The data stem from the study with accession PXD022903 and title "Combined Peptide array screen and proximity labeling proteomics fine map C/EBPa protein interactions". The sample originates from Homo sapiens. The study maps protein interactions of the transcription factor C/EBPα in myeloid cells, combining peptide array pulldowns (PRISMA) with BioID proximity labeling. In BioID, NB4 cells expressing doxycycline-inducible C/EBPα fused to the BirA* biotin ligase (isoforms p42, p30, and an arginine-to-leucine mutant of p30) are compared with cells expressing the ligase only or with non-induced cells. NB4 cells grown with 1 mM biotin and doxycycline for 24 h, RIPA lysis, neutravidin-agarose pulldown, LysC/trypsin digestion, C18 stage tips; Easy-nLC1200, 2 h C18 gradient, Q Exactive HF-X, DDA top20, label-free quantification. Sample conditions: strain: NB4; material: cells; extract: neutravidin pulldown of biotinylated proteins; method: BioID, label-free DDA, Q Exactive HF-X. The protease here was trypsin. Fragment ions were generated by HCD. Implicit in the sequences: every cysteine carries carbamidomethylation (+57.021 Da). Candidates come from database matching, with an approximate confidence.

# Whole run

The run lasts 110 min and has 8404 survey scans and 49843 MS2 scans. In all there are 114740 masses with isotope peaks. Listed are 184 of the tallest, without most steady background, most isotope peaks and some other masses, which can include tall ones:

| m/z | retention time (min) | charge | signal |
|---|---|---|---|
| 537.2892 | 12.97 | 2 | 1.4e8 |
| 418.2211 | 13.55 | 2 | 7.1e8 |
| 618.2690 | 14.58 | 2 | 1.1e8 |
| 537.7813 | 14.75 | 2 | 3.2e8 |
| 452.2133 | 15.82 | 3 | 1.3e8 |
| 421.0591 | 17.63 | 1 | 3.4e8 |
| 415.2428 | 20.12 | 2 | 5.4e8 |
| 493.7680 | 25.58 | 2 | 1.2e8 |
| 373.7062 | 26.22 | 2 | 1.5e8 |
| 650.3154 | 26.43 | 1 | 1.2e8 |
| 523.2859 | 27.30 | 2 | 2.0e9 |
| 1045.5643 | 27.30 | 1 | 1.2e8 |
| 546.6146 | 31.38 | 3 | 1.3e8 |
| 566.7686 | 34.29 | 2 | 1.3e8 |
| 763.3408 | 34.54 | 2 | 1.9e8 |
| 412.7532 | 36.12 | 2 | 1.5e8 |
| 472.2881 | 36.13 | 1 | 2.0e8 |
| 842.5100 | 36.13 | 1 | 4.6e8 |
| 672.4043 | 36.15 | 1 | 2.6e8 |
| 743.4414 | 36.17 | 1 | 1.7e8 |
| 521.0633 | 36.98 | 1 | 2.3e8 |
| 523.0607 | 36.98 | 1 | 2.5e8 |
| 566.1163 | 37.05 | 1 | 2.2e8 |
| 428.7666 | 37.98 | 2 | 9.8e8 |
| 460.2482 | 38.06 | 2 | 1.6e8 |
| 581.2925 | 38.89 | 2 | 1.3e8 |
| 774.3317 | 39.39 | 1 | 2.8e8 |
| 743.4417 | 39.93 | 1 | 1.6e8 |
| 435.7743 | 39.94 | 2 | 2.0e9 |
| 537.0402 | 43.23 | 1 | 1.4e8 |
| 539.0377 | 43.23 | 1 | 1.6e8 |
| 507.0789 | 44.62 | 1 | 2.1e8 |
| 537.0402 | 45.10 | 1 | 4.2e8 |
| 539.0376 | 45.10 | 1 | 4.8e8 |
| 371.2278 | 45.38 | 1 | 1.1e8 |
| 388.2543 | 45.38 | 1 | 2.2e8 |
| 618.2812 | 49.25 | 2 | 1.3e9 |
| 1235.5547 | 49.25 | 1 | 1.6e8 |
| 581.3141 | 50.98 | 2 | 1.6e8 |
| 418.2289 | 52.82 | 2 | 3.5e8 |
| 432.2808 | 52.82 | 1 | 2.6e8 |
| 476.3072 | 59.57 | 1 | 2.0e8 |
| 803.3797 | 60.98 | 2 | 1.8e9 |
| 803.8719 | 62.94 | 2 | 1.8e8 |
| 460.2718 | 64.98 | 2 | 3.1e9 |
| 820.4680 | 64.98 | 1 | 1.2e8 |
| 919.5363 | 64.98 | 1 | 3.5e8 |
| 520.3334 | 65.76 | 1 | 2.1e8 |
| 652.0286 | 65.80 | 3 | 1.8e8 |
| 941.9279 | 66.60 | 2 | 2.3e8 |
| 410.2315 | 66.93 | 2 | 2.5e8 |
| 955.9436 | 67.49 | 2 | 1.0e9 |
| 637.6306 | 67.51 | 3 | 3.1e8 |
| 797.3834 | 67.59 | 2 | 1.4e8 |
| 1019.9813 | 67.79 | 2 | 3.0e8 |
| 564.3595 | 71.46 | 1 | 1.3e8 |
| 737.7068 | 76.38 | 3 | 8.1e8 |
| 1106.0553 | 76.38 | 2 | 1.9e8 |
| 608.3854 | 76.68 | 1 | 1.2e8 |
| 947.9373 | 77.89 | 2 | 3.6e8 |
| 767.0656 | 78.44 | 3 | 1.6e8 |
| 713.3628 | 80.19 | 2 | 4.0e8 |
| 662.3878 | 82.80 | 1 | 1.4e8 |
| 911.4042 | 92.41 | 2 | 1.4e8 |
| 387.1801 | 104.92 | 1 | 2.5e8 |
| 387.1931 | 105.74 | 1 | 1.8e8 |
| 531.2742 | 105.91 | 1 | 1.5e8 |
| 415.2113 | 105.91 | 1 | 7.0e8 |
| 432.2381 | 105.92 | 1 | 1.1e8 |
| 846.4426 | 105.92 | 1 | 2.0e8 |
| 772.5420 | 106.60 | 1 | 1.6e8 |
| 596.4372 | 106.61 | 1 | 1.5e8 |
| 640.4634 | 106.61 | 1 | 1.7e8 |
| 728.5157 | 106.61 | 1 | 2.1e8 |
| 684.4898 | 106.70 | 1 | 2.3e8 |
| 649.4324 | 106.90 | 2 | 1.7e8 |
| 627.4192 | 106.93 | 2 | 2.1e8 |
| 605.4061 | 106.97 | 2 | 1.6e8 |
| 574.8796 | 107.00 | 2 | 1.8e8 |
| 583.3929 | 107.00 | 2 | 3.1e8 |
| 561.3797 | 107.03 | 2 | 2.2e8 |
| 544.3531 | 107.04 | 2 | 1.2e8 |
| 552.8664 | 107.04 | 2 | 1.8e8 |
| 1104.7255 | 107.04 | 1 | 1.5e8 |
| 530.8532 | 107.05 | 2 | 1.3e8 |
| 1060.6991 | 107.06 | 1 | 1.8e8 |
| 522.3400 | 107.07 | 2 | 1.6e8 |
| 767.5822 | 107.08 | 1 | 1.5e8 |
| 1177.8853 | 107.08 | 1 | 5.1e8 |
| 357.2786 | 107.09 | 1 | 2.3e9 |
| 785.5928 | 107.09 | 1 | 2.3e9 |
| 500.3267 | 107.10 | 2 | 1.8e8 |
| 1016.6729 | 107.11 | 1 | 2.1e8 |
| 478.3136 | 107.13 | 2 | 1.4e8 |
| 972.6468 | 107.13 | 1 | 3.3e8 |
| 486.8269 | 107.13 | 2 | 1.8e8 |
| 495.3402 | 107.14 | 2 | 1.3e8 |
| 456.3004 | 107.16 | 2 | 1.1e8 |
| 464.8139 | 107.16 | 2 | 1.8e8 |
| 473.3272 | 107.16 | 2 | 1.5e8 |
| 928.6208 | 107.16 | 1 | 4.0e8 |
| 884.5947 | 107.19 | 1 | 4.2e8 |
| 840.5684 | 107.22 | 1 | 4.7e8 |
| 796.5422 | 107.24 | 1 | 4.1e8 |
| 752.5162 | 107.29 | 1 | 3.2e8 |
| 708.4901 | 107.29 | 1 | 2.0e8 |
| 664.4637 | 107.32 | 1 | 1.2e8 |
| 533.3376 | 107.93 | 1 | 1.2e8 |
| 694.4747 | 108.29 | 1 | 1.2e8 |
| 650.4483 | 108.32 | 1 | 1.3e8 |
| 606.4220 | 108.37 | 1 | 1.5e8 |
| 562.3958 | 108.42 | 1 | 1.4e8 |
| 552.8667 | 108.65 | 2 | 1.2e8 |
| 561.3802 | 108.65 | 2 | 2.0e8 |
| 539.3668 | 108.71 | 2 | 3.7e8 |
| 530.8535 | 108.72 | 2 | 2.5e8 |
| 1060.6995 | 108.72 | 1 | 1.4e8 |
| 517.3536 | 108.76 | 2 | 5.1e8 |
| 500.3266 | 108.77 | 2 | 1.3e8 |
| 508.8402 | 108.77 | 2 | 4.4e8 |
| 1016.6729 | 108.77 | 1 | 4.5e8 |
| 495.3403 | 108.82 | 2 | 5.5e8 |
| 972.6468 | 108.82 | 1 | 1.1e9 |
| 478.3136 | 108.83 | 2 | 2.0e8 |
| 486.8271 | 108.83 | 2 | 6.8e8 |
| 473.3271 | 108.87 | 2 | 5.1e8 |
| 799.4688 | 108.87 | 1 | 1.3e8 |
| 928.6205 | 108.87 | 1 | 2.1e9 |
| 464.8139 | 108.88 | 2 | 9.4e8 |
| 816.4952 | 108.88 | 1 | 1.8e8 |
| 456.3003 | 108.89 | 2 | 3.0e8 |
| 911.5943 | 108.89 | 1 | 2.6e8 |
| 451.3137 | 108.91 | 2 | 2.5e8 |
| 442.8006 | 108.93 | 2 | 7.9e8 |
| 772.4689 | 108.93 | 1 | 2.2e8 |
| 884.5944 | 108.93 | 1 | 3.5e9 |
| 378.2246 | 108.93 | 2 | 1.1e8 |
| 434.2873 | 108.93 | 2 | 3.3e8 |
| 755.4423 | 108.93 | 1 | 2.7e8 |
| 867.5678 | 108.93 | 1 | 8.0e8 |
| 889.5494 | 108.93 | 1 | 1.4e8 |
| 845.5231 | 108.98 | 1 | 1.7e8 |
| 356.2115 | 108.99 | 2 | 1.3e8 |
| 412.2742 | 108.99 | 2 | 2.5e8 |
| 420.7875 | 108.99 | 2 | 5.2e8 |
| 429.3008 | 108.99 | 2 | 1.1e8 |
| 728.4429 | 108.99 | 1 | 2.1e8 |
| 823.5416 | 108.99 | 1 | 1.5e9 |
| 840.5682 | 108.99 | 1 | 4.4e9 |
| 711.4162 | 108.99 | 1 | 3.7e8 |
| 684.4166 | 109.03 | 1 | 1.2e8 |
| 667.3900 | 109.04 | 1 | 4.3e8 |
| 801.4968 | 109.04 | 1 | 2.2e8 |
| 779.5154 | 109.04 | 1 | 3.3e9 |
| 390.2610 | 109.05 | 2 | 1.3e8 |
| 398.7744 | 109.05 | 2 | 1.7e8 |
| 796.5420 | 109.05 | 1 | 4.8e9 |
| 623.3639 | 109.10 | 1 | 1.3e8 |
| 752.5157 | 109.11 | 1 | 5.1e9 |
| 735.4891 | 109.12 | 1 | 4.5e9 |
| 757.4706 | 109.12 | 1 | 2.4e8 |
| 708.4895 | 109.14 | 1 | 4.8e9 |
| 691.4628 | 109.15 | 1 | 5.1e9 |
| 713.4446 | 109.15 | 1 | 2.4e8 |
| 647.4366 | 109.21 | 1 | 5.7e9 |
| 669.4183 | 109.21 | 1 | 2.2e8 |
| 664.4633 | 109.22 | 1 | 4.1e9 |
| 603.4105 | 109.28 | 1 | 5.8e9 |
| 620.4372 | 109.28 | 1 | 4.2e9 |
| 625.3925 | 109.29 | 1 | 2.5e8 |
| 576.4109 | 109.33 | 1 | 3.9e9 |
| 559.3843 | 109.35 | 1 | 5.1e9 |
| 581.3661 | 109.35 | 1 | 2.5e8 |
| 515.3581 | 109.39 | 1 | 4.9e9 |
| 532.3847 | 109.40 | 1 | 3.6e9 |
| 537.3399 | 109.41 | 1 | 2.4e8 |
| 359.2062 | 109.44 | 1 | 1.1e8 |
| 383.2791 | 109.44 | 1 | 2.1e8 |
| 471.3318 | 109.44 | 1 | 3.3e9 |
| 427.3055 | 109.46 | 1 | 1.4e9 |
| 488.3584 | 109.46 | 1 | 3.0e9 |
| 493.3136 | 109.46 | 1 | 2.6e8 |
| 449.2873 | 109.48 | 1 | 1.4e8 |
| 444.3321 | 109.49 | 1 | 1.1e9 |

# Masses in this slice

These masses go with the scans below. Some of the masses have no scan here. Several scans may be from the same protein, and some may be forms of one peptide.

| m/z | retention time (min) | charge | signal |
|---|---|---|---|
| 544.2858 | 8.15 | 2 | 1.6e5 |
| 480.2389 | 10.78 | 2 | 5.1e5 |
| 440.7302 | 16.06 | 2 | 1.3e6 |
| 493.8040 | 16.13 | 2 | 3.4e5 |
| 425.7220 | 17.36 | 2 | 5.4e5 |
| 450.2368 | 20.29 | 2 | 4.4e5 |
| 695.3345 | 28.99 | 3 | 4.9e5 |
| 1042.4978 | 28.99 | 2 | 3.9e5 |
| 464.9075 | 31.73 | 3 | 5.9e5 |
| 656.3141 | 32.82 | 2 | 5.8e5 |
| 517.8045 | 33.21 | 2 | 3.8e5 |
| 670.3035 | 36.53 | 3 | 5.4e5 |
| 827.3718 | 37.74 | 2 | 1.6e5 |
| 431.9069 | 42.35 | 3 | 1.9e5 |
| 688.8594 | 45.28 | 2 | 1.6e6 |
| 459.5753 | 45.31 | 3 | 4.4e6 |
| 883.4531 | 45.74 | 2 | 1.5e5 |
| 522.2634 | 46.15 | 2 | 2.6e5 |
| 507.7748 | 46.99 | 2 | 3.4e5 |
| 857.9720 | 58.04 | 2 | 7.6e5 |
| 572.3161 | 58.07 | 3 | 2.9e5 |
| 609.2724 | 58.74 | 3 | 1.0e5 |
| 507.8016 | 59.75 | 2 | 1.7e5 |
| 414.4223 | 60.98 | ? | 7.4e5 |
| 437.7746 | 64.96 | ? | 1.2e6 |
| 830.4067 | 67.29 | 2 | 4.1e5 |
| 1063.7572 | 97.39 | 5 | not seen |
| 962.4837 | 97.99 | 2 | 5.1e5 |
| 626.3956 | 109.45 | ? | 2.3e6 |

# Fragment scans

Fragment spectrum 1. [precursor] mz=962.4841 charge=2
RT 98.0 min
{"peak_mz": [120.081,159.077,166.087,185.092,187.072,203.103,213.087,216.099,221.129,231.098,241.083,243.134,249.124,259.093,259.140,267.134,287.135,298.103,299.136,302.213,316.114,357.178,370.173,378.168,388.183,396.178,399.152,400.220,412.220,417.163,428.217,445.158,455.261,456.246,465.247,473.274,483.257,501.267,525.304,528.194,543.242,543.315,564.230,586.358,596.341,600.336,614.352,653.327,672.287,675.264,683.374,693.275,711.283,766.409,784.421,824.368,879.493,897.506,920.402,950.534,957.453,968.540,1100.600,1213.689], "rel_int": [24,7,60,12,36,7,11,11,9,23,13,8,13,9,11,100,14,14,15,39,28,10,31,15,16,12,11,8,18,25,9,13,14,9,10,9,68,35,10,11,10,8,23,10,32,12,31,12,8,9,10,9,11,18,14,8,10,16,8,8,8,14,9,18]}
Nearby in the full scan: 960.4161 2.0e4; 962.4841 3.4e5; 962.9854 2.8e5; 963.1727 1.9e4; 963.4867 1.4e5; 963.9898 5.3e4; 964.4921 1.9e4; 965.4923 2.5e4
Shortlist:
1) ASGATILSTLANLEGEETF (99%)
Source protein: T-complex protein 1 subunit alpha (TCP1, P17987)
Peak labels: F immonium 120.081, b(2) 159.077, y(1) 166.087, EG internal 187.072, ET-CO internal 203.103, ET-H2O internal 213.087, b(3) 216.099, ET internal 231.098, EE-H2O internal 241.083, LE internal 243.134, y(2)-H2O 249.124, EE internal 259.093, a(4) 259.140, y(2) 267.134, b(4) 287.135, EGE-H2O internal 298.103, EGE internal 316.114, NLE internal 357.178, b(5)-H2O 370.173, y(3)-H2O 378.168, b(5) 388.183, y(3) 396.178, TLAN internal 400.220, GEET internal 417.163, ANLE internal 428.217, EGEE internal 445.158, a(6) 473.274, b(6)-H2O 483.257, b(6) 501.267, y(5)-H2O 564.230, a(7) 586.358, b(7)-H2O 596.341, b(7) 614.352, b(8)-H2O 683.374, y(6)-H2O 693.275, y(6) 711.283, b(9)-H2O 784.421, y(7) 824.368, b(10)-H2O 897.506, y(8)-H2O 920.402, b(11)-H2O 968.540, b(12) 1100.600, b(13) 1213.689

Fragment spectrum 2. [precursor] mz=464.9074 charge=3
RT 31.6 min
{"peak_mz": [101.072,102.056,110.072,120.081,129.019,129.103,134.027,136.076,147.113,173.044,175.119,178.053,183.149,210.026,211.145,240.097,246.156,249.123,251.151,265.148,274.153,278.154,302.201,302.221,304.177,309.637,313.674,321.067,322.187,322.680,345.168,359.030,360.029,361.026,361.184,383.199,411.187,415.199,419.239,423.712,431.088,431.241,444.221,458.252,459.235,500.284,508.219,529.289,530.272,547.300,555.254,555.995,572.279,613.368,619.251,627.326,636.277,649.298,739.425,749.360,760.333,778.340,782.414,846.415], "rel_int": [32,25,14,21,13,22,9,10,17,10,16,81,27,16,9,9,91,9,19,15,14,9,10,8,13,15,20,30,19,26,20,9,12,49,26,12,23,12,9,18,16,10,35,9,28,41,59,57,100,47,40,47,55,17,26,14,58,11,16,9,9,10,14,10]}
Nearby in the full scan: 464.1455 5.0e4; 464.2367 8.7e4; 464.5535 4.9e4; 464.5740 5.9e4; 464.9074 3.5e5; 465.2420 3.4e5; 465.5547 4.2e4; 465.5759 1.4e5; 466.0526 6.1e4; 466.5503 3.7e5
Shortlist:
1) QPHLAPLQM[+15.9949]DAR (99%)
Source protein: AT-rich interactive domain-containing protein 3B (ARID3B, Q8IVW6)
Peak labels: a(1) 101.072, H immonium 110.072, y(1) 175.119, PL-CO internal 183.149, PL internal 211.145, y(2) 246.156, HL internal 251.151, b(5)-H2O²⁺ 265.148, b(5)²⁺ 274.153, y(5)-H2O²⁺ 309.637, b(6)-H2O²⁺ 313.674, HLA internal 322.187, b(6)²⁺ 322.680, b(3)-H2O 345.168, y(3) 361.184, y(7)-NH3²⁺ 415.199, PHLA internal 419.239, y(7)²⁺ 423.712, y(4)-CH4SO 444.221, b(4)-H2O 458.252, y(4) 508.219, b(5)-H2O 529.289, b(5)-NH3 530.272, b(5) 547.300, y(5)-CH4SO 572.279, y(5)-NH3 619.251, b(6)-NH3 627.326, y(5) 636.277, b(7)-H2O 739.425, y(6) 749.360, y(7)-CH4SO 782.414, y(7) 846.415

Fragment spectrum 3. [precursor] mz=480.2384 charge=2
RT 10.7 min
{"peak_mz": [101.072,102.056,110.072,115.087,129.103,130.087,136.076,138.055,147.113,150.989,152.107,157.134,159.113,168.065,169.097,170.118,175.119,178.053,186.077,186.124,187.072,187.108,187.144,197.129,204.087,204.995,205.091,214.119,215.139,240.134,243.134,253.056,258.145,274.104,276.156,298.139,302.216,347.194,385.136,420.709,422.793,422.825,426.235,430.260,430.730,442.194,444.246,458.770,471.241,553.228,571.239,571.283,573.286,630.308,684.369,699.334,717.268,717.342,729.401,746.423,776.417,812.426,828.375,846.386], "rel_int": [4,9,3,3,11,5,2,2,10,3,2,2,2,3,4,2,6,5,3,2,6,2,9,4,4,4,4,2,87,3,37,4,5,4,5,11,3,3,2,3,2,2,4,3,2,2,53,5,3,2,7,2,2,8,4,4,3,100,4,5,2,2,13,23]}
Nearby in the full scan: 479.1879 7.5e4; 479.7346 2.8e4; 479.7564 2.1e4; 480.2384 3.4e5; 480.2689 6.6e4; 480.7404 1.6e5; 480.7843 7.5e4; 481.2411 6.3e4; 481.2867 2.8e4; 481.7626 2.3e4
Shortlist:
1) LESGEPAEK (99%)
Source protein: AT-rich interactive domain-containing protein 3B (ARID3B, Q8IVW6)
Peak labels: E immonium 102.056, y(1)-H2O 129.103, y(1)-NH3 130.087, y(1) 147.113, PA internal 169.097, GE internal 187.072, a(2) 215.139, b(2) 243.134, y(2)-H2O 258.145, ESG internal 274.104, y(2) 276.156, EPA internal 298.139, y(3) 347.194, y(4)-H2O 426.235, y(4) 444.246, y(5) 573.286, y(6) 630.308, y(7)-H2O 699.334, y(7) 717.342, y(8)-H2O 828.375, y(8) 846.386

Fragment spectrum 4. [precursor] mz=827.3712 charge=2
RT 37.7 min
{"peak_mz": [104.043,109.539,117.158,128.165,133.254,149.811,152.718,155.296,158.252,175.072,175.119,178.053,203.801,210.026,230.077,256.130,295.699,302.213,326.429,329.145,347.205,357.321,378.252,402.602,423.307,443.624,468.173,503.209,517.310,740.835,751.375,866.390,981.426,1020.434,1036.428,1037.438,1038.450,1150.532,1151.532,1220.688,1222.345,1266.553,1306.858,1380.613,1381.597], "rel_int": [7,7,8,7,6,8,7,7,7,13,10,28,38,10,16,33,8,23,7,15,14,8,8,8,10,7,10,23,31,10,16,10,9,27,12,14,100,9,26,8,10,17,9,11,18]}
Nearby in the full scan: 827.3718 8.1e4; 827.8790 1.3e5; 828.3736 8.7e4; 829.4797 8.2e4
Shortlist: unidentified

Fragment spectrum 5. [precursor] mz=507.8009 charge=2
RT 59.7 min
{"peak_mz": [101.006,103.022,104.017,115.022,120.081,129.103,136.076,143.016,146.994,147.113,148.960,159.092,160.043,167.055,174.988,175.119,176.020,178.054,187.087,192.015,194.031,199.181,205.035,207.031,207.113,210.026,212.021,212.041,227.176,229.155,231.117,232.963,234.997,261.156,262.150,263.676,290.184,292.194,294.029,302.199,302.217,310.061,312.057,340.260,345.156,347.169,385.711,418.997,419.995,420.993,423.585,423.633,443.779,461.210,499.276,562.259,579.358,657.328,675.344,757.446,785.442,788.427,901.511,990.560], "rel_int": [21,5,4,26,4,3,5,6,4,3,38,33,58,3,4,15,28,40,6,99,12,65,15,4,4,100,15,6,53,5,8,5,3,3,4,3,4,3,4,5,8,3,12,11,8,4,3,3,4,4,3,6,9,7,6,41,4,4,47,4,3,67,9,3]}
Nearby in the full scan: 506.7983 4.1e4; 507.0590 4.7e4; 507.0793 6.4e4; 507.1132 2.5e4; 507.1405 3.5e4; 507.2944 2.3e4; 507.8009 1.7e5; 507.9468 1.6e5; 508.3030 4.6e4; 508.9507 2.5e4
Shortlist:
1) LLLLTNGDR (99%)
Source protein: N-acylneuraminate-9-phosphatase (NANP, Q8TBE9)
Peak labels: y(1) 175.119, a(2) 199.181, b(2) 227.176, b(3) 340.260, y(3) 347.169, y(7)-H2O²⁺ 385.711, y(4) 461.210, y(5) 562.259, y(6)-H2O 657.328, y(6) 675.344, y(7) 788.427, y(8) 901.511

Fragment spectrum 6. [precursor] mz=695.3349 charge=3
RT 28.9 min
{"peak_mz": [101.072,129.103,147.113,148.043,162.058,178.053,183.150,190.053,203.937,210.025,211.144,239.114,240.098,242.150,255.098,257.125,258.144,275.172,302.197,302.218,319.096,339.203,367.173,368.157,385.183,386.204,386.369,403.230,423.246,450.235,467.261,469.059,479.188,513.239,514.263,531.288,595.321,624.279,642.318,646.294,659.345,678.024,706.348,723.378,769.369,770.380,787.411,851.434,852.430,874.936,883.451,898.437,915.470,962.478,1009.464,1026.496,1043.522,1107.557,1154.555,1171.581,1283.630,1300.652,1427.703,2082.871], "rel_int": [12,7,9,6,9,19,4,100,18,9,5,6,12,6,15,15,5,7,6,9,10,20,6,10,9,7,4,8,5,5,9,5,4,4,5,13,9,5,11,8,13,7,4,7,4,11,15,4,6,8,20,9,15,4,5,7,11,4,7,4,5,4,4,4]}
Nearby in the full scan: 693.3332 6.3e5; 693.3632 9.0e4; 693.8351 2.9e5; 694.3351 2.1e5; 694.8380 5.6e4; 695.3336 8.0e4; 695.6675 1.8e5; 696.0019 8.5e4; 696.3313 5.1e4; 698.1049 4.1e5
Shortlist:
1) [+42.0106]-M[+15.9949]EPLQQQQQQQQQQQK (99%)
Source protein: AT-rich interactive domain-containing protein 3B (ARID3B, Q8IVW6)
Peak labels: Q immonium 101.072, y(1)-H2O 129.103, y(1) 147.113, a(1) 162.058, PL-CO internal 183.150, b(1) 190.053, PL internal 211.144, LQ internal 242.150, b(2)-CH4SO 255.098, QQ internal 257.125, y(2)-NH3 258.144, y(2) 275.172, b(2) 319.096, PLQ internal 339.203, QQQ internal 385.183, y(3)-NH3 386.204, y(3) 403.230, PLQQ internal 467.261, QQQQ internal 513.239, y(4)-NH3 514.263, y(4) 531.288, PLQQQ internal 595.321, y(5)-NH3 642.318, y(5) 659.345, PLQQQQ internal 723.378, y(6)-NH3 770.380, y(6) 787.411, y(14)-NH3²⁺ 874.936, y(14)²⁺ 883.451, y(7)-NH3 898.437, y(7) 915.470, y(8)-NH3 1026.496, y(8) 1043.522, y(9)-NH3 1154.555, y(9) 1171.581, y(11) 1427.703

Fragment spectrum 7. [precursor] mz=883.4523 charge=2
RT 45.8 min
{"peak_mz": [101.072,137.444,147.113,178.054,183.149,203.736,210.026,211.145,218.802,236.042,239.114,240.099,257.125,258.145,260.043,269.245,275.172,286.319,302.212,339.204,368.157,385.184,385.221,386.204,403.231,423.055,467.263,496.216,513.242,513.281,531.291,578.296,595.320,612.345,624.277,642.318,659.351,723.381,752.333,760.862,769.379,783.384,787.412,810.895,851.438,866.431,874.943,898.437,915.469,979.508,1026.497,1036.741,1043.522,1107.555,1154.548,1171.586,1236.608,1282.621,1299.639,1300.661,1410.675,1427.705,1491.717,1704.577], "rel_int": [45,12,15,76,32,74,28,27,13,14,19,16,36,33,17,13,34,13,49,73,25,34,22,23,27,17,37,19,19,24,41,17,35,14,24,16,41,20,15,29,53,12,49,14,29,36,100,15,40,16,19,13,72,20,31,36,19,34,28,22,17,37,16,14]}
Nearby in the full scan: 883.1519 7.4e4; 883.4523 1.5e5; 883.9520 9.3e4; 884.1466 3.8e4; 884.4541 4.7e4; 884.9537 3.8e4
Relative to scan 6, this peptide measures about 318.09 Da lighter. Shared peaks include scan 6's y(3), y(4), y(5), y(6), y(7), y(8), y(9) and y(11).
Shortlist:
1) PLQQQQQQQQQQQK (99%)
Source protein: AT-rich interactive domain-containing protein 3B (ARID3B, Q8IVW6)
Peak labels: Q immonium 101.072, y(1) 147.113, a(2) 183.149, b(2) 211.145, QQ internal 257.125, y(2)-NH3 258.145, y(2) 275.172, b(3) 339.204, QQQ internal 385.184, y(3)-H2O 385.221, y(3)-NH3 386.204, y(3) 403.231, b(4) 467.263, QQQQ internal 513.242, y(4)-H2O 513.281, y(4) 531.291, b(5)-NH3 578.296, b(5) 595.320, y(5)-NH3 642.318, y(5) 659.351, b(6) 723.381, y(6) 787.412, b(7) 851.438, parent-NH3²⁺ 874.943, y(7)-NH3 898.437, y(7) 915.469, b(8) 979.508, y(8)-NH3 1026.497, y(8) 1043.522, b(9) 1107.555, y(9)-NH3 1154.548, y(9) 1171.586, y(10)-NH3 1282.621, y(10) 1299.639, y(11)-NH3 1410.675, y(11) 1427.705

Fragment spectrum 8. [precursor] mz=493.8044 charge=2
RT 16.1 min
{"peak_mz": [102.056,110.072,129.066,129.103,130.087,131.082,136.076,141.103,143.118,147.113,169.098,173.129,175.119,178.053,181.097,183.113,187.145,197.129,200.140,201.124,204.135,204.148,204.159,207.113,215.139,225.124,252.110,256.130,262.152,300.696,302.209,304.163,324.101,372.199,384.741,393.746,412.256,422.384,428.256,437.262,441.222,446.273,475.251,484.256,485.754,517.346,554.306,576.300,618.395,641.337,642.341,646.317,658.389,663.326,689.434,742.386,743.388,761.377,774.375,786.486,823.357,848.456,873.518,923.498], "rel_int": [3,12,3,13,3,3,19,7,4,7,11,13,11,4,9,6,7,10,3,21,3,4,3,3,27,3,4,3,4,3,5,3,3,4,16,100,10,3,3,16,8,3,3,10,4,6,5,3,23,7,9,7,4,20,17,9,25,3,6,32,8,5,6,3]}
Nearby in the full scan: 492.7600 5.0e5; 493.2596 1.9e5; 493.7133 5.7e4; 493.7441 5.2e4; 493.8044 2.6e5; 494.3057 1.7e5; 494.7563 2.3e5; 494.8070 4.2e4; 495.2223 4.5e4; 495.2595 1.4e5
Shortlist:
1) ISPATTLRK (99%)
Source protein: AT-rich interactive domain-containing protein 3B (ARID3B, Q8IVW6)
Peak labels: y(1)-H2O 129.103, y(1)-NH3 130.087, PA-CO internal 141.103, y(1) 147.113, PA internal 169.098, a(2) 173.129, b(2)-H2O 183.113, TL-CO internal 187.145, TL-H2O internal 197.129, b(2) 201.124, TL internal 215.139, SPA internal 256.130, y(5)-H2O²⁺ 300.696, y(7)-H2O²⁺ 384.741, y(7)²⁺ 393.746, y(8)-H2O²⁺ 428.256, y(8)²⁺ 437.262, y(4) 517.346, y(5) 618.395, y(6) 689.434, y(7) 786.486, y(8) 873.518

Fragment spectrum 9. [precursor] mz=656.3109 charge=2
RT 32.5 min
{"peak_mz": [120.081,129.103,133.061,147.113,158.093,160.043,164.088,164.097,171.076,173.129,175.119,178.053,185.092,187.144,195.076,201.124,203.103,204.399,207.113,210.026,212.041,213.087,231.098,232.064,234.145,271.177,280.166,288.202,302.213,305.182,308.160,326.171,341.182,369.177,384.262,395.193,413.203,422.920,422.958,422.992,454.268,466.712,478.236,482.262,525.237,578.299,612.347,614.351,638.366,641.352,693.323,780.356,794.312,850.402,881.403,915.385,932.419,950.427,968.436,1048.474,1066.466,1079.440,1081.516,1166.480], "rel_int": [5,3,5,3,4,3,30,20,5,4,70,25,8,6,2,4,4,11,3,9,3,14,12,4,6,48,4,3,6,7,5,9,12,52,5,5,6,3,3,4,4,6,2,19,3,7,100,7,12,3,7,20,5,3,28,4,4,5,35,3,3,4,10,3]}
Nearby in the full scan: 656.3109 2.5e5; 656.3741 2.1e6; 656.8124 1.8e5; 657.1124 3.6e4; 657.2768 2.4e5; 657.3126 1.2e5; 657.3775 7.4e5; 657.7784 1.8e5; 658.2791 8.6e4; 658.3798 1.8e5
Shortlist:
1) ETLSTSDCLASK (99%)
Source protein: Putative Polycomb group protein ASXL2 (ASXL2, Q76L83)
Peak labels: y(1)-H2O 129.103, y(1) 147.113, a(2) 203.103, b(2)-H2O 213.087, b(2) 231.098, y(2) 234.145, y(3) 305.182, b(3)-H2O 326.171, b(4)-H2O 413.203, y(5) 578.299, y(6) 693.323, y(7) 780.356, y(8) 881.403, y(9)-H2O 950.427, y(9) 968.436, y(10) 1081.516

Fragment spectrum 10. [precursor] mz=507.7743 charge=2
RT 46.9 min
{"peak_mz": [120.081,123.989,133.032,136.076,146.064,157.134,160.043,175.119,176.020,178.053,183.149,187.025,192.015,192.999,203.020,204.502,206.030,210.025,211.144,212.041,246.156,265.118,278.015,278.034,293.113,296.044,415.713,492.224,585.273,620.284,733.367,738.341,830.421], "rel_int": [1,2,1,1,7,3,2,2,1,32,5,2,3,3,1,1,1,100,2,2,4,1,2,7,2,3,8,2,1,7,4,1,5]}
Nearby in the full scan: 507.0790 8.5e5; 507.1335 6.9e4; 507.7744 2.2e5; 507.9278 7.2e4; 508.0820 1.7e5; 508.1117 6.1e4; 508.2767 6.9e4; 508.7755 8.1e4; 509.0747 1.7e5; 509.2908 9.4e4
Shortlist:
1) LAPLQMDAR (99%)
Source protein: AT-rich interactive domain-containing protein 3B (ARID3B, Q8IVW6)
Peak labels: a(2) 157.134, y(1) 175.119, y(2) 246.156, y(7)²⁺ 415.713, y(4) 492.224, y(5) 620.284, y(6) 733.367, y(7) 830.421

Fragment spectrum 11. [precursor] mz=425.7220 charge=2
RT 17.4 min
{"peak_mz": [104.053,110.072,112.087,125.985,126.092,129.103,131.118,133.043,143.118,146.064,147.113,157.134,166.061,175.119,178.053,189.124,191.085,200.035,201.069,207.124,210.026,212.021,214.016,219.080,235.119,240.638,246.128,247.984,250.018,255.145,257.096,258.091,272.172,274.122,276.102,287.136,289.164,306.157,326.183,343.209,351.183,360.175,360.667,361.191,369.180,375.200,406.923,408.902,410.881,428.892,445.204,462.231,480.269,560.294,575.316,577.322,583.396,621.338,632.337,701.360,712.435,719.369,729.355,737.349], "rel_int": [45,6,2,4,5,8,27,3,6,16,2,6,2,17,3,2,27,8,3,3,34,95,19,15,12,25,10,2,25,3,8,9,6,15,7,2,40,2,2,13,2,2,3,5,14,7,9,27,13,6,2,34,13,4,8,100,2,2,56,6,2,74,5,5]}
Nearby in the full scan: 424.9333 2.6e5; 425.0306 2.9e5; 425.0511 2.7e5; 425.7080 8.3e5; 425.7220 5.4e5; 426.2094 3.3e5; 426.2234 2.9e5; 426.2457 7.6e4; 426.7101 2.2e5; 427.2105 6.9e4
Shortlist:
1) ICPHAPR (99%)
Source protein: Acyl-protein thioesterase 2 (LYPLA2, O95372)
Peak labels: H immonium 110.072, R-NH3 immonium 112.087, C(cam) immonium 133.043, y(1) 175.119, y(4)²⁺ 240.638, a(2) 246.128, y(2)-NH3 255.145, y(2) 272.172, b(2) 274.122, y(5)²⁺ 289.164, PHA internal 306.157, y(3)-NH3 326.183, y(3) 343.209, y(6)-NH3²⁺ 360.667, y(6)²⁺ 369.180, y(4) 480.269, y(5)-NH3 560.294, y(5) 577.322, y(6) 737.349

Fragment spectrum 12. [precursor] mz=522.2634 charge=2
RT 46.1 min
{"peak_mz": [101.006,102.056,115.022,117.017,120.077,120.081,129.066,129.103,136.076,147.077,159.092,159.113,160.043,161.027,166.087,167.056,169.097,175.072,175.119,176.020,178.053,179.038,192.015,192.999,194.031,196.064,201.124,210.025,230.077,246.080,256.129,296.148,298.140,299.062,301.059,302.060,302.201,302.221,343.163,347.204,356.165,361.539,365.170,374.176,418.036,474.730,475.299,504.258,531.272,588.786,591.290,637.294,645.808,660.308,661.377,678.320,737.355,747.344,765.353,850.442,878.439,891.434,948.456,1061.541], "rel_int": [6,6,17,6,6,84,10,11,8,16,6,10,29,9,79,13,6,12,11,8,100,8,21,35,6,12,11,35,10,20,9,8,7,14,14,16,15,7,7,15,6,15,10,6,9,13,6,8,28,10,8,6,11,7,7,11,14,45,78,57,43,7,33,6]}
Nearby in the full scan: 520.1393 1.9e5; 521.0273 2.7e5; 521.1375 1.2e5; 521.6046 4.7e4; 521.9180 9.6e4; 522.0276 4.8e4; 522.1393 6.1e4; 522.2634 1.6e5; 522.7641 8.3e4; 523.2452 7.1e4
Shortlist:
1) RPSYSSSLF (98%)
Source protein: AT-rich interactive domain-containing protein 3B (ARID3B, Q8IVW6)
Peak labels: F immonium 120.081, Y immonium 136.076, y(1) 166.087, b(5)²⁺ 296.148, b(7)-H2O²⁺ 374.176, b(4) 504.258, b(5) 591.290, b(6)-H2O 660.308, b(6) 678.320, a(7) 737.355, b(7)-H2O 747.344, b(7) 765.353, a(8) 850.442, b(8) 878.439

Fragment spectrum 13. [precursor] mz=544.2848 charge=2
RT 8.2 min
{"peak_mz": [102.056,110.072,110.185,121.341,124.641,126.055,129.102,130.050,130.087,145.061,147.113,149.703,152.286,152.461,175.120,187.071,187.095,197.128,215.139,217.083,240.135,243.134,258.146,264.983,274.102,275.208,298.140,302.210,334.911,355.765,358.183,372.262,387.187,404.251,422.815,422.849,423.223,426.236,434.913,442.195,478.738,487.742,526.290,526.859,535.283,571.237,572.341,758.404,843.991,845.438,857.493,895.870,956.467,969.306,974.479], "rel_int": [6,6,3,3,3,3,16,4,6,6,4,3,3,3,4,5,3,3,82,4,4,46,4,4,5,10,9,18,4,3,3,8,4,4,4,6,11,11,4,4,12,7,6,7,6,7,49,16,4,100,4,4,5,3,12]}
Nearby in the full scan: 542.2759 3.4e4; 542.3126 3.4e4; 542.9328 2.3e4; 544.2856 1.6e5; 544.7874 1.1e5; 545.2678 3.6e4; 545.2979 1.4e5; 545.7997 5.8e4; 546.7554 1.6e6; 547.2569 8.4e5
Compared with scan 3, this peptide measures about 128.09 Da heavier. Shared peaks include scan 3's b(2) and y(1). Shifted by that mass: that scan's y(2) to 404.251 (y(3) here), y(4) to 572.341 (y(5) here), y(6) to 758.404 (y(7) here), y(7) to 845.438 (y(8) here), y(8) to 974.479 (y(9) here).
Shortlist:
1) LESGEPAEKK (99%)
Source protein: AT-rich interactive domain-containing protein 3B (ARID3B, Q8IVW6)
Peak labels: E immonium 102.056, y(1)-H2O 129.102, y(1)-NH3 130.087, SG internal 145.061, y(1) 147.113, GE internal 187.071, a(2) 215.139, ES internal 217.083, EK-H2O internal 240.135, b(2) 243.134, EK internal 258.146, ESG internal 274.102, y(2) 275.208, EPA internal 298.140, b(4) 387.187, y(3) 404.251, y(8)²⁺ 423.223, PAEK internal 426.236, y(9)-H2O²⁺ 478.738, y(9)²⁺ 487.742, parent-H2O²⁺ 535.283, y(5) 572.341, y(7) 758.404, y(8) 845.438, y(9)-H2O 956.467, y(9) 974.479

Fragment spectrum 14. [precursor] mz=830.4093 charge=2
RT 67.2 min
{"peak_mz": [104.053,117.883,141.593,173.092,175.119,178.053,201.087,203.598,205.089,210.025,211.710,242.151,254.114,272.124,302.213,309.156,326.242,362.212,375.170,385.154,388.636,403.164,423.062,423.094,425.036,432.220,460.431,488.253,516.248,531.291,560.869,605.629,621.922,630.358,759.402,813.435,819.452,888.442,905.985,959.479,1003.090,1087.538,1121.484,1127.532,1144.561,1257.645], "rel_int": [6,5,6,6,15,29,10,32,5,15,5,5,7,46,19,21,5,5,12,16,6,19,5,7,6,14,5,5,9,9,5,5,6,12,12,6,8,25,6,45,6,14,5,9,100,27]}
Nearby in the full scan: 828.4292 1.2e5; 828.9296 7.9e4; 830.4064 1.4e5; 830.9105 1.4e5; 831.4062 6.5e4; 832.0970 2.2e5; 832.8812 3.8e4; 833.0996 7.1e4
Shortlist:
1) EAAMLGQAEEVVQER (99%)
Source protein: T-complex protein 1 subunit alpha (TCP1, P17987)
Peak labels: M immonium 104.053, a(2) 173.092, y(1) 175.119, b(2) 201.087, b(3)-H2O 254.114, b(3) 272.124, a(4) 375.170, b(4)-H2O 385.154, b(4) 403.164, y(3) 432.220, a(5) 488.253, b(5) 516.248, y(4) 531.291, y(5) 630.358, y(6) 759.402, y(7) 888.442, y(8) 959.479, y(9) 1087.538, y(10)-NH3 1127.532, y(10) 1144.561, y(11) 1257.645

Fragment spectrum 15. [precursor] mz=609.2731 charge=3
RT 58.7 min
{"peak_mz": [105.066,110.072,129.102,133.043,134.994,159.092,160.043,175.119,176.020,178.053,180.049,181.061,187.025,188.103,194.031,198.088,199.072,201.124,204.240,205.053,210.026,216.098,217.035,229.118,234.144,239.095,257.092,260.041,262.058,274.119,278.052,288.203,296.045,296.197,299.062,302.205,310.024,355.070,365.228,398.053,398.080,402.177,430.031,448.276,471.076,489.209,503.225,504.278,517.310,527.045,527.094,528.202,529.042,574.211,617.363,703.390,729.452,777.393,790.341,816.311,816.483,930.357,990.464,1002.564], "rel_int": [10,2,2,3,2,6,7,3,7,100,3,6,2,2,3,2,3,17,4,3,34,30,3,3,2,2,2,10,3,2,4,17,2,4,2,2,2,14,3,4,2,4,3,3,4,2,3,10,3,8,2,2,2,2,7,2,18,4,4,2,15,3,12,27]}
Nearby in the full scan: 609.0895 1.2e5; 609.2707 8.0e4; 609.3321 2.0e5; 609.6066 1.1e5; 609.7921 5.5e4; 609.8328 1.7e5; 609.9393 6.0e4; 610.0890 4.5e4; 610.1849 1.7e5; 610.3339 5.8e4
Shortlist:
1) ECFHPYNTCITDLR (90%)
Source protein: N-acylneuraminate-9-phosphatase (NANP, Q8TBE9)
Peak labels: H immonium 110.072, C(cam) immonium 133.043, y(1) 175.119, y(2) 288.203, y(4) 504.278, b(4) 574.211, y(5) 617.363, y(6) 777.393, b(6)-H2O 816.311, b(7)-H2O 930.357
Likely also present: SQWSPALTISK (2+), giving b(2) 216.098, y(2) 234.144, b(3) 402.177, y(4) 448.276, b(4) 489.209, y(7) 729.452, y(8) 816.483, y(9) 1002.564

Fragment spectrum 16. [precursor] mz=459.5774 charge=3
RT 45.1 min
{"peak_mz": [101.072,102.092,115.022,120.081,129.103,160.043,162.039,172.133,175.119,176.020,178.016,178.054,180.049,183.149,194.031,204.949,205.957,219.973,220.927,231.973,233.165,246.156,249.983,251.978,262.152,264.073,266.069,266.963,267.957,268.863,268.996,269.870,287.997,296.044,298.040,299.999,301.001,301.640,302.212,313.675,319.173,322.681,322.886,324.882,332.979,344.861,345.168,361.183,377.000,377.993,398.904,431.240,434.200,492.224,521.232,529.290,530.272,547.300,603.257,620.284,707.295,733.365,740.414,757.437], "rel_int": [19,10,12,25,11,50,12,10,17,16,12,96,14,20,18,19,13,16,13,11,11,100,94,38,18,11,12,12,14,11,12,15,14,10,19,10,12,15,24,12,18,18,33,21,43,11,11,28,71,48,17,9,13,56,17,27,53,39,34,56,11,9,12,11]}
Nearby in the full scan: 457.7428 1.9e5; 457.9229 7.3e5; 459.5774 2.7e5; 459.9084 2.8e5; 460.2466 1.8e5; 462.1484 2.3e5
Relative to scan 2, the neutral mass is about 15.99 Da lighter. The peaks in common include scan 2's b(5), b(6)²⁺, y(1), y(2) and y(3). Shifted by that mass: scan 2's y(4) to 492.224, y(5) to 620.284, y(6) to 733.365.
Shortlist:
1) QPHLAPLQMDAR (99%)
Source protein: AT-rich interactive domain-containing protein 3B (ARID3B, Q8IVW6)
Peak labels: a(1) 101.072, y(1) 175.119, y(2) 246.156, y(5)-H2O²⁺ 301.640, b(6)-H2O²⁺ 313.675, b(6)²⁺ 322.681, b(3)-H2O 345.168, y(3) 361.183, y(4) 492.224, b(5)-H2O 529.290, b(5)-NH3 530.272, b(5) 547.300, y(5)-NH3 603.257, y(5) 620.284, y(6) 733.365, b(7)-NH3 740.414, b(7) 757.437

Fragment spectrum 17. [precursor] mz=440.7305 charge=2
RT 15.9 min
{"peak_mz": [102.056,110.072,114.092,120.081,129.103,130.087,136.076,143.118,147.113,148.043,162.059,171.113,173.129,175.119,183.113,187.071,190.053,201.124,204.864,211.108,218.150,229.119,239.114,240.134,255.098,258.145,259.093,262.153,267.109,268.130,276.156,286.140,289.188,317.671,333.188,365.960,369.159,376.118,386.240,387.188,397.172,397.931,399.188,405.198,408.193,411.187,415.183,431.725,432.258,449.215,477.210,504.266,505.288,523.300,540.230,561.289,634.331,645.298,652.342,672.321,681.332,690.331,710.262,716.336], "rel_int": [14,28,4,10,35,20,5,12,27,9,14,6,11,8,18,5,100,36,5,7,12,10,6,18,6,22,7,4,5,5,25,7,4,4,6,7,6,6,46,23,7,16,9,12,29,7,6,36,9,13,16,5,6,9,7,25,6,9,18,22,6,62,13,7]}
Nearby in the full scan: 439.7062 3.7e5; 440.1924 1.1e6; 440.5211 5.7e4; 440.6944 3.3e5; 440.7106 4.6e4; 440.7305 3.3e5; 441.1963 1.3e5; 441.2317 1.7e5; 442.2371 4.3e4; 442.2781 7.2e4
Shortlist:
1) EVEHPAAK (99%)
Source protein: T-complex protein 1 subunit alpha (TCP1, P17987)
Peak labels: a(1) 102.056, H immonium 110.072, y(1)-H2O 129.103, y(1)-NH3 130.087, y(1) 147.113, a(2) 201.124, b(2)-H2O 211.108, y(2) 218.150, b(2) 229.119, PAA internal 240.134, y(5)²⁺ 262.153, y(3) 289.188, y(6)-H2O²⁺ 317.671, y(4) 386.240, parent-H2O²⁺ 431.725, b(4)-H2O 477.210, y(5) 523.300, y(6)-H2O 634.331, b(6)-H2O 645.298, y(6) 652.342, b(7)-H2O 716.336

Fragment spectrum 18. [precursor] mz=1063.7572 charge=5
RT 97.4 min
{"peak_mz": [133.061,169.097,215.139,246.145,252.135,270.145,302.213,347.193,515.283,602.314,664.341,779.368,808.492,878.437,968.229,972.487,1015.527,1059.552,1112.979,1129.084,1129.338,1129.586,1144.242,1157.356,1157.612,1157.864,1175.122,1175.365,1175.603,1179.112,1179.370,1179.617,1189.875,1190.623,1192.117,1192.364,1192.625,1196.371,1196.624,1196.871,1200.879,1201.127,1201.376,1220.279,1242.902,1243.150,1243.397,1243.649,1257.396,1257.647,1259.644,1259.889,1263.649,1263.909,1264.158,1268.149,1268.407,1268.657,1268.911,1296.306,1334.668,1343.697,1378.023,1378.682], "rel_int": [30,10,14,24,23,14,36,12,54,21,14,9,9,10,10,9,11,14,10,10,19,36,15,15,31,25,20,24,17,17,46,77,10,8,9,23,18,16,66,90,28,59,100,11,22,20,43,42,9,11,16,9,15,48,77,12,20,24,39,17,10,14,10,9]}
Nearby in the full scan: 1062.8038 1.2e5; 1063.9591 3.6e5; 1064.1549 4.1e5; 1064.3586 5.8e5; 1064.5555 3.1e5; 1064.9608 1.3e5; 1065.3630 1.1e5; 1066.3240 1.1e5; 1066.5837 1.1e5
Shortlist: none found

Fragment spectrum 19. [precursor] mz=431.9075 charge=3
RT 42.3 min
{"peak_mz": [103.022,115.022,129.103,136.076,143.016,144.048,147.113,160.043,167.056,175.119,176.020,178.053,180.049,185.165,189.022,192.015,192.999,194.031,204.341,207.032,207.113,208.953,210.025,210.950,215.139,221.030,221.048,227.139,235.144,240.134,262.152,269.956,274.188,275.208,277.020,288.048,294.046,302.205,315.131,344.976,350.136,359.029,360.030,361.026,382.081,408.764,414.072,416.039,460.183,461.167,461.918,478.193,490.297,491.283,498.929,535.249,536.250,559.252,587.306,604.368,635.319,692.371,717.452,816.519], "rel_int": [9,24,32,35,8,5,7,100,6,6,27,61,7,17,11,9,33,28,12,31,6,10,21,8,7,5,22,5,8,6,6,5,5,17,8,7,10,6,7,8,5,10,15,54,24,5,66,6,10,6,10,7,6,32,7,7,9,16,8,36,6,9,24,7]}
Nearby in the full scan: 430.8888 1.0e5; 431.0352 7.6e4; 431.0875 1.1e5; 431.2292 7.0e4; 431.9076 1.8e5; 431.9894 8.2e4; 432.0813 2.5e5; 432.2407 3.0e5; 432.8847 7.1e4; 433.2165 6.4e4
Shortlist:
1) SNFELVSELKK (85%)
Source protein: Beta-1,3-galactosyl-O-glycosyl-glycoprotein beta-1,6-N-acetylglucosaminyltransferase 4 (GCNT4, Q9P109)
Peak labels: y(1)-H2O 129.103, y(1) 147.113, y(2) 275.208, y(7)²⁺ 408.764, b(4)-H2O 460.183, b(4)-NH3 461.167, b(4) 478.193, y(5) 604.368, y(7) 816.519

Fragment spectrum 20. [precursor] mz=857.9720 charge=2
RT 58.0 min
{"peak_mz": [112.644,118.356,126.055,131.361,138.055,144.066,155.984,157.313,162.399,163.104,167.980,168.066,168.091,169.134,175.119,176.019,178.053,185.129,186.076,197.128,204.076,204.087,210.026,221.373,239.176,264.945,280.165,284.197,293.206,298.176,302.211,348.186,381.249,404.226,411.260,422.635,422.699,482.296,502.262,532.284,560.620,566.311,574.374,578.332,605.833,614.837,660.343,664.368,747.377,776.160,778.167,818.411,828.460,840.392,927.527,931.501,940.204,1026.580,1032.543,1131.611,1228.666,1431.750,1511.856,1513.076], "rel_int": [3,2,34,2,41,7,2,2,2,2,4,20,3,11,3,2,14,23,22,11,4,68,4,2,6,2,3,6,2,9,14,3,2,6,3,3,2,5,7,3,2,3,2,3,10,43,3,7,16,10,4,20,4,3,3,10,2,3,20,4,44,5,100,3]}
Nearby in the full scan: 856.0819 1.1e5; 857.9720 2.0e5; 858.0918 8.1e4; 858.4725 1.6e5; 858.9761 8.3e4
Shortlist:
1) LAVPVTLASQQAGTR with O-linked sugar of composition HexNAc1 (+203.079 Da) (unlocalised) (90%)
Source protein: AT-rich interactive domain-containing protein 3B (ARID3B, Q8IVW6)
Peak labels: HexNAc fragment 138.055, HexNAc fragment 144.066, HexNAc-2H2O 168.066, VP-CO internal 169.134, y(1) 175.119, b(2) 185.129, HexNAc-H2O 186.076, VP internal 197.128, HexNAc 204.087, PVT-H2O internal 280.165, b(3) 284.197, PVT internal 298.176, b(4) 381.249, y(4) 404.226, PVTL internal 411.260, PVTLA internal 482.296, y(5) 532.284, y(11)²⁺ 566.311, y(12)-H2O²⁺ 605.833, y(12)²⁺ 614.837, y(6) 660.343, y(13)²⁺ 664.368, y(7) 747.377, y(8) 818.411, y(9) 931.501, y(10) 1032.543, y(11) 1131.611, y(12) 1228.666, Y0 1511.856

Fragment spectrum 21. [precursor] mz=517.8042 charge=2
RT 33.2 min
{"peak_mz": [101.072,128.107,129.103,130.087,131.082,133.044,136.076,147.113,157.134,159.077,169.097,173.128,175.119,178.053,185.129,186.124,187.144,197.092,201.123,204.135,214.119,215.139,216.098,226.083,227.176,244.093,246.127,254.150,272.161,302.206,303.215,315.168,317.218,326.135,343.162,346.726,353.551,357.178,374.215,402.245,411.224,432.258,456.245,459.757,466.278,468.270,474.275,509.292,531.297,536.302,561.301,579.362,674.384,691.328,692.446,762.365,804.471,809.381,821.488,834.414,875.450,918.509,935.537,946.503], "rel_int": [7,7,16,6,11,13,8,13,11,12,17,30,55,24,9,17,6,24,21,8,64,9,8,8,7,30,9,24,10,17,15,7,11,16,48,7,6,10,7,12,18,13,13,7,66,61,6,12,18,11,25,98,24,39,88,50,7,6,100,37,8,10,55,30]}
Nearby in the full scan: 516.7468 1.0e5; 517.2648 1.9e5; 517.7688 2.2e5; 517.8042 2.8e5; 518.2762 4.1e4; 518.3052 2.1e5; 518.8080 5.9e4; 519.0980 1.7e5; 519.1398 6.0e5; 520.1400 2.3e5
Shortlist:
1) VNELIYKR (99%)
Source protein: Large ribosomal subunit protein uL30 (RPL7, P18124)
Peak labels: Y immonium 136.076, y(1) 175.119, a(2) 186.124, b(2)-NH3 197.092, b(2) 214.119, NE-CO internal 216.098, NE-H2O internal 226.083, LI internal 227.176, NE internal 244.093, y(2) 303.215, a(3) 315.168, b(3)-NH3 326.135, b(3) 343.162, y(5)²⁺ 346.726, NEL internal 357.178, y(6)-H2O²⁺ 402.245, b(4) 456.245, y(7)-NH3²⁺ 459.757, y(3) 466.278, y(7)²⁺ 468.270, parent-NH3²⁺ 509.292, y(4) 579.362, y(5) 692.446, y(6) 821.488, y(7)-NH3 918.509, y(7) 935.537

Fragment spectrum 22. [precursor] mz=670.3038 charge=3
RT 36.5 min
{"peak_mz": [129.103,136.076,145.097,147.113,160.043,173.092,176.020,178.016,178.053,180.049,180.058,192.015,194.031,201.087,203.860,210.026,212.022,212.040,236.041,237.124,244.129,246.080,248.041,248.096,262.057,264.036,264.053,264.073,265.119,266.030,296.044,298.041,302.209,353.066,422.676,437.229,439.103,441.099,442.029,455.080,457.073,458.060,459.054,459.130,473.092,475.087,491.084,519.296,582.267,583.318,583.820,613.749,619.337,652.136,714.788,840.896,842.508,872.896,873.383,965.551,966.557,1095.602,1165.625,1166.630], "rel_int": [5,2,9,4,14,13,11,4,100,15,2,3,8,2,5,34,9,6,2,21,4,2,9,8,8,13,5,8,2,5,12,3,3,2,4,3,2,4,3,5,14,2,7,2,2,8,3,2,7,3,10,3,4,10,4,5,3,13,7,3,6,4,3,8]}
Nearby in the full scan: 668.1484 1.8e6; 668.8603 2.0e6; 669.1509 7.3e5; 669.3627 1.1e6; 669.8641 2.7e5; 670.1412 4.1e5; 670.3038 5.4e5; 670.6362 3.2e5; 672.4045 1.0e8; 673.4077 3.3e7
Shortlist:
1) TYPGVM[+15.9949]HSSCPQEMAAVK (60%)
Source protein: Acyl-protein thioesterase 2 (LYPLA2, O95372), if the peptide is right
Peak labels: y(1)-H2O 129.103, Y immonium 136.076, y(1) 147.113, a(2) 237.124, b(2) 265.119, y(8)²⁺ 437.229, y(5) 519.296, y(16)³⁺ 582.267, y(16)-CH4SO²⁺ 840.896, y(16)²⁺ 872.896

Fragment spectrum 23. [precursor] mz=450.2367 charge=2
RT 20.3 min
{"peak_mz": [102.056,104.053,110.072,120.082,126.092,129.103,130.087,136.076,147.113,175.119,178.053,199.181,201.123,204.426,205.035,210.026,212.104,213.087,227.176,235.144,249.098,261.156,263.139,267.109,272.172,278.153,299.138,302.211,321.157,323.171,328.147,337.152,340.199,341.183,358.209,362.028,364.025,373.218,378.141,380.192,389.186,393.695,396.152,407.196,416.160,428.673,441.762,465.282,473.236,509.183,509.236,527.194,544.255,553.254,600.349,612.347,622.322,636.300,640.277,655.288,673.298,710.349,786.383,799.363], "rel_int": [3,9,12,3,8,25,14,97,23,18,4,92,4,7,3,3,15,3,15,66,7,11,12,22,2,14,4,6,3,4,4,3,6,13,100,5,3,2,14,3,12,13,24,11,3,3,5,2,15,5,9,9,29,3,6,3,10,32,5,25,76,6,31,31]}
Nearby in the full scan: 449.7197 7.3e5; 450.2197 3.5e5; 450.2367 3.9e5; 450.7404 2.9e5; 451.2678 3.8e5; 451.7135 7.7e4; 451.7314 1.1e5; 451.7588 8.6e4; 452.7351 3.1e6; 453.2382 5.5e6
Shortlist:
1) LIEHEMK (99%)
Source protein: Acyl-protein thioesterase 2 (LYPLA2, O95372)
Peak labels: E immonium 102.056, M immonium 104.053, H immonium 110.072, y(1)-H2O 129.103, y(1)-NH3 130.087, y(1) 147.113, a(2) 199.181, b(2) 227.176, y(2) 278.153, y(5)-H2O²⁺ 328.147, y(5)²⁺ 337.152, EHE-H2O internal 378.141, IEH internal 380.192, y(3)-H2O 389.186, y(6)²⁺ 393.695, EHE internal 396.152, y(3) 407.196, IEHE internal 509.236, EHEM internal 527.194, y(4) 544.255, b(5) 622.322, y(5)-H2O 655.288, y(5) 673.298, y(6) 786.383

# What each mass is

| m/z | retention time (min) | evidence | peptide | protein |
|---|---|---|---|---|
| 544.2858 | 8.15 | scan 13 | LESGEPAEKK | ARID3B |
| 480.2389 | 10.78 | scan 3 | LESGEPAEK | ARID3B |
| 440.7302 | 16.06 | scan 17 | EVEHPAAK | TCP1 |
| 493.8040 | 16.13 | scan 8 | ISPATTLRK | ARID3B |
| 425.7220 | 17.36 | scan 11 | ICPHAPR | LYPLA2 |
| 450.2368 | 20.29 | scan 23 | LIEHEMK | LYPLA2 |
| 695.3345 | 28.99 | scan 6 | [+42.0106]-M[+15.9949]EPLQQQQQQQQQQQK | ARID3B |
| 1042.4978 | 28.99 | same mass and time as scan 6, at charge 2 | [+42.0106]-M[+15.9949]EPLQQQQQQQQQQQK | ARID3B |
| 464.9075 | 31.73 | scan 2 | QPHLAPLQM[+15.9949]DAR | ARID3B |
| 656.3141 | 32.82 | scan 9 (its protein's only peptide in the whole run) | ETLSTSDCLASK | ASXL2 (rests on one peptide) |
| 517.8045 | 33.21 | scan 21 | VNELIYKR | RPL7 |
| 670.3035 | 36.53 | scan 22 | TYPGVM[+15.9949]HSSCPQEMAAVK (uncertain) | LYPLA2, if the peptide is right |
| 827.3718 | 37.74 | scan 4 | not assigned | - |
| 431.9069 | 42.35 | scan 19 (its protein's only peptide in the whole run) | SNFELVSELKK | GCNT4 (rests on one peptide) |
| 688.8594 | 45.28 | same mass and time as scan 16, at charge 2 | QPHLAPLQMDAR | ARID3B |
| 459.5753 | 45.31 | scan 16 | QPHLAPLQMDAR | ARID3B |
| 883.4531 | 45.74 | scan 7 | PLQQQQQQQQQQQK | ARID3B |
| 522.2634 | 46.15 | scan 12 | RPSYSSSLF | ARID3B |
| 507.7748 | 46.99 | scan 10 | LAPLQMDAR | ARID3B |
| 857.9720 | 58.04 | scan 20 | LAVPVTLASQQAGTR and O-linked sugar of composition HexNAc1 (+203.079 Da), position not fixed by the fragments | ARID3B |
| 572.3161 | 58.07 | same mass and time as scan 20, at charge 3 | LAVPVTLASQQAGTR with O-linked sugar of composition HexNAc1 (+203.079 Da); the site is not settled | ARID3B |
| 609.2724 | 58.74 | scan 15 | ECFHPYNTCITDLR | NANP |
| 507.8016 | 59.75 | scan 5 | LLLLTNGDR | NANP |
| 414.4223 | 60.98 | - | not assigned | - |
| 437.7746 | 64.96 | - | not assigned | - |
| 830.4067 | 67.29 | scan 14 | EAAMLGQAEEVVQER | TCP1 |
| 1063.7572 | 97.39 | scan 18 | not assigned | - |
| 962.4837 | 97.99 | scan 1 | ASGATILSTLANLEGEETF | TCP1 |
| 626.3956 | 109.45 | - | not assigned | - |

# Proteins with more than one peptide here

- Scans 1, 14 and 17: 3 peptides of T-complex protein 1 subunit alpha (TCP1, P17987). These scans cover residues 66-73 and 322-355 of its 556 residues.
- Scans 2, 3, 6, 7, 8, 10, 12, 13, 16 and 20: 9 peptides of AT-rich interactive domain-containing protein 3B (ARID3B, Q8IVW6). These scans cover residues 1-28, 328-336, 380-388, 403-417 and 428-437 of its 561 residues.
- Scans 5 and 15: 2 peptides of N-acylneuraminate-9-phosphatase (NANP, Q8TBE9). These scans cover residues 59-72 and 127-135 of its 248 residues.
- Scans 11 and 23: 2 peptides of Acyl-protein thioesterase 2 (LYPLA2, O95372). These scans cover residues 55-61 and 102-108 of its 231 residues. Scan 22 may belong here too.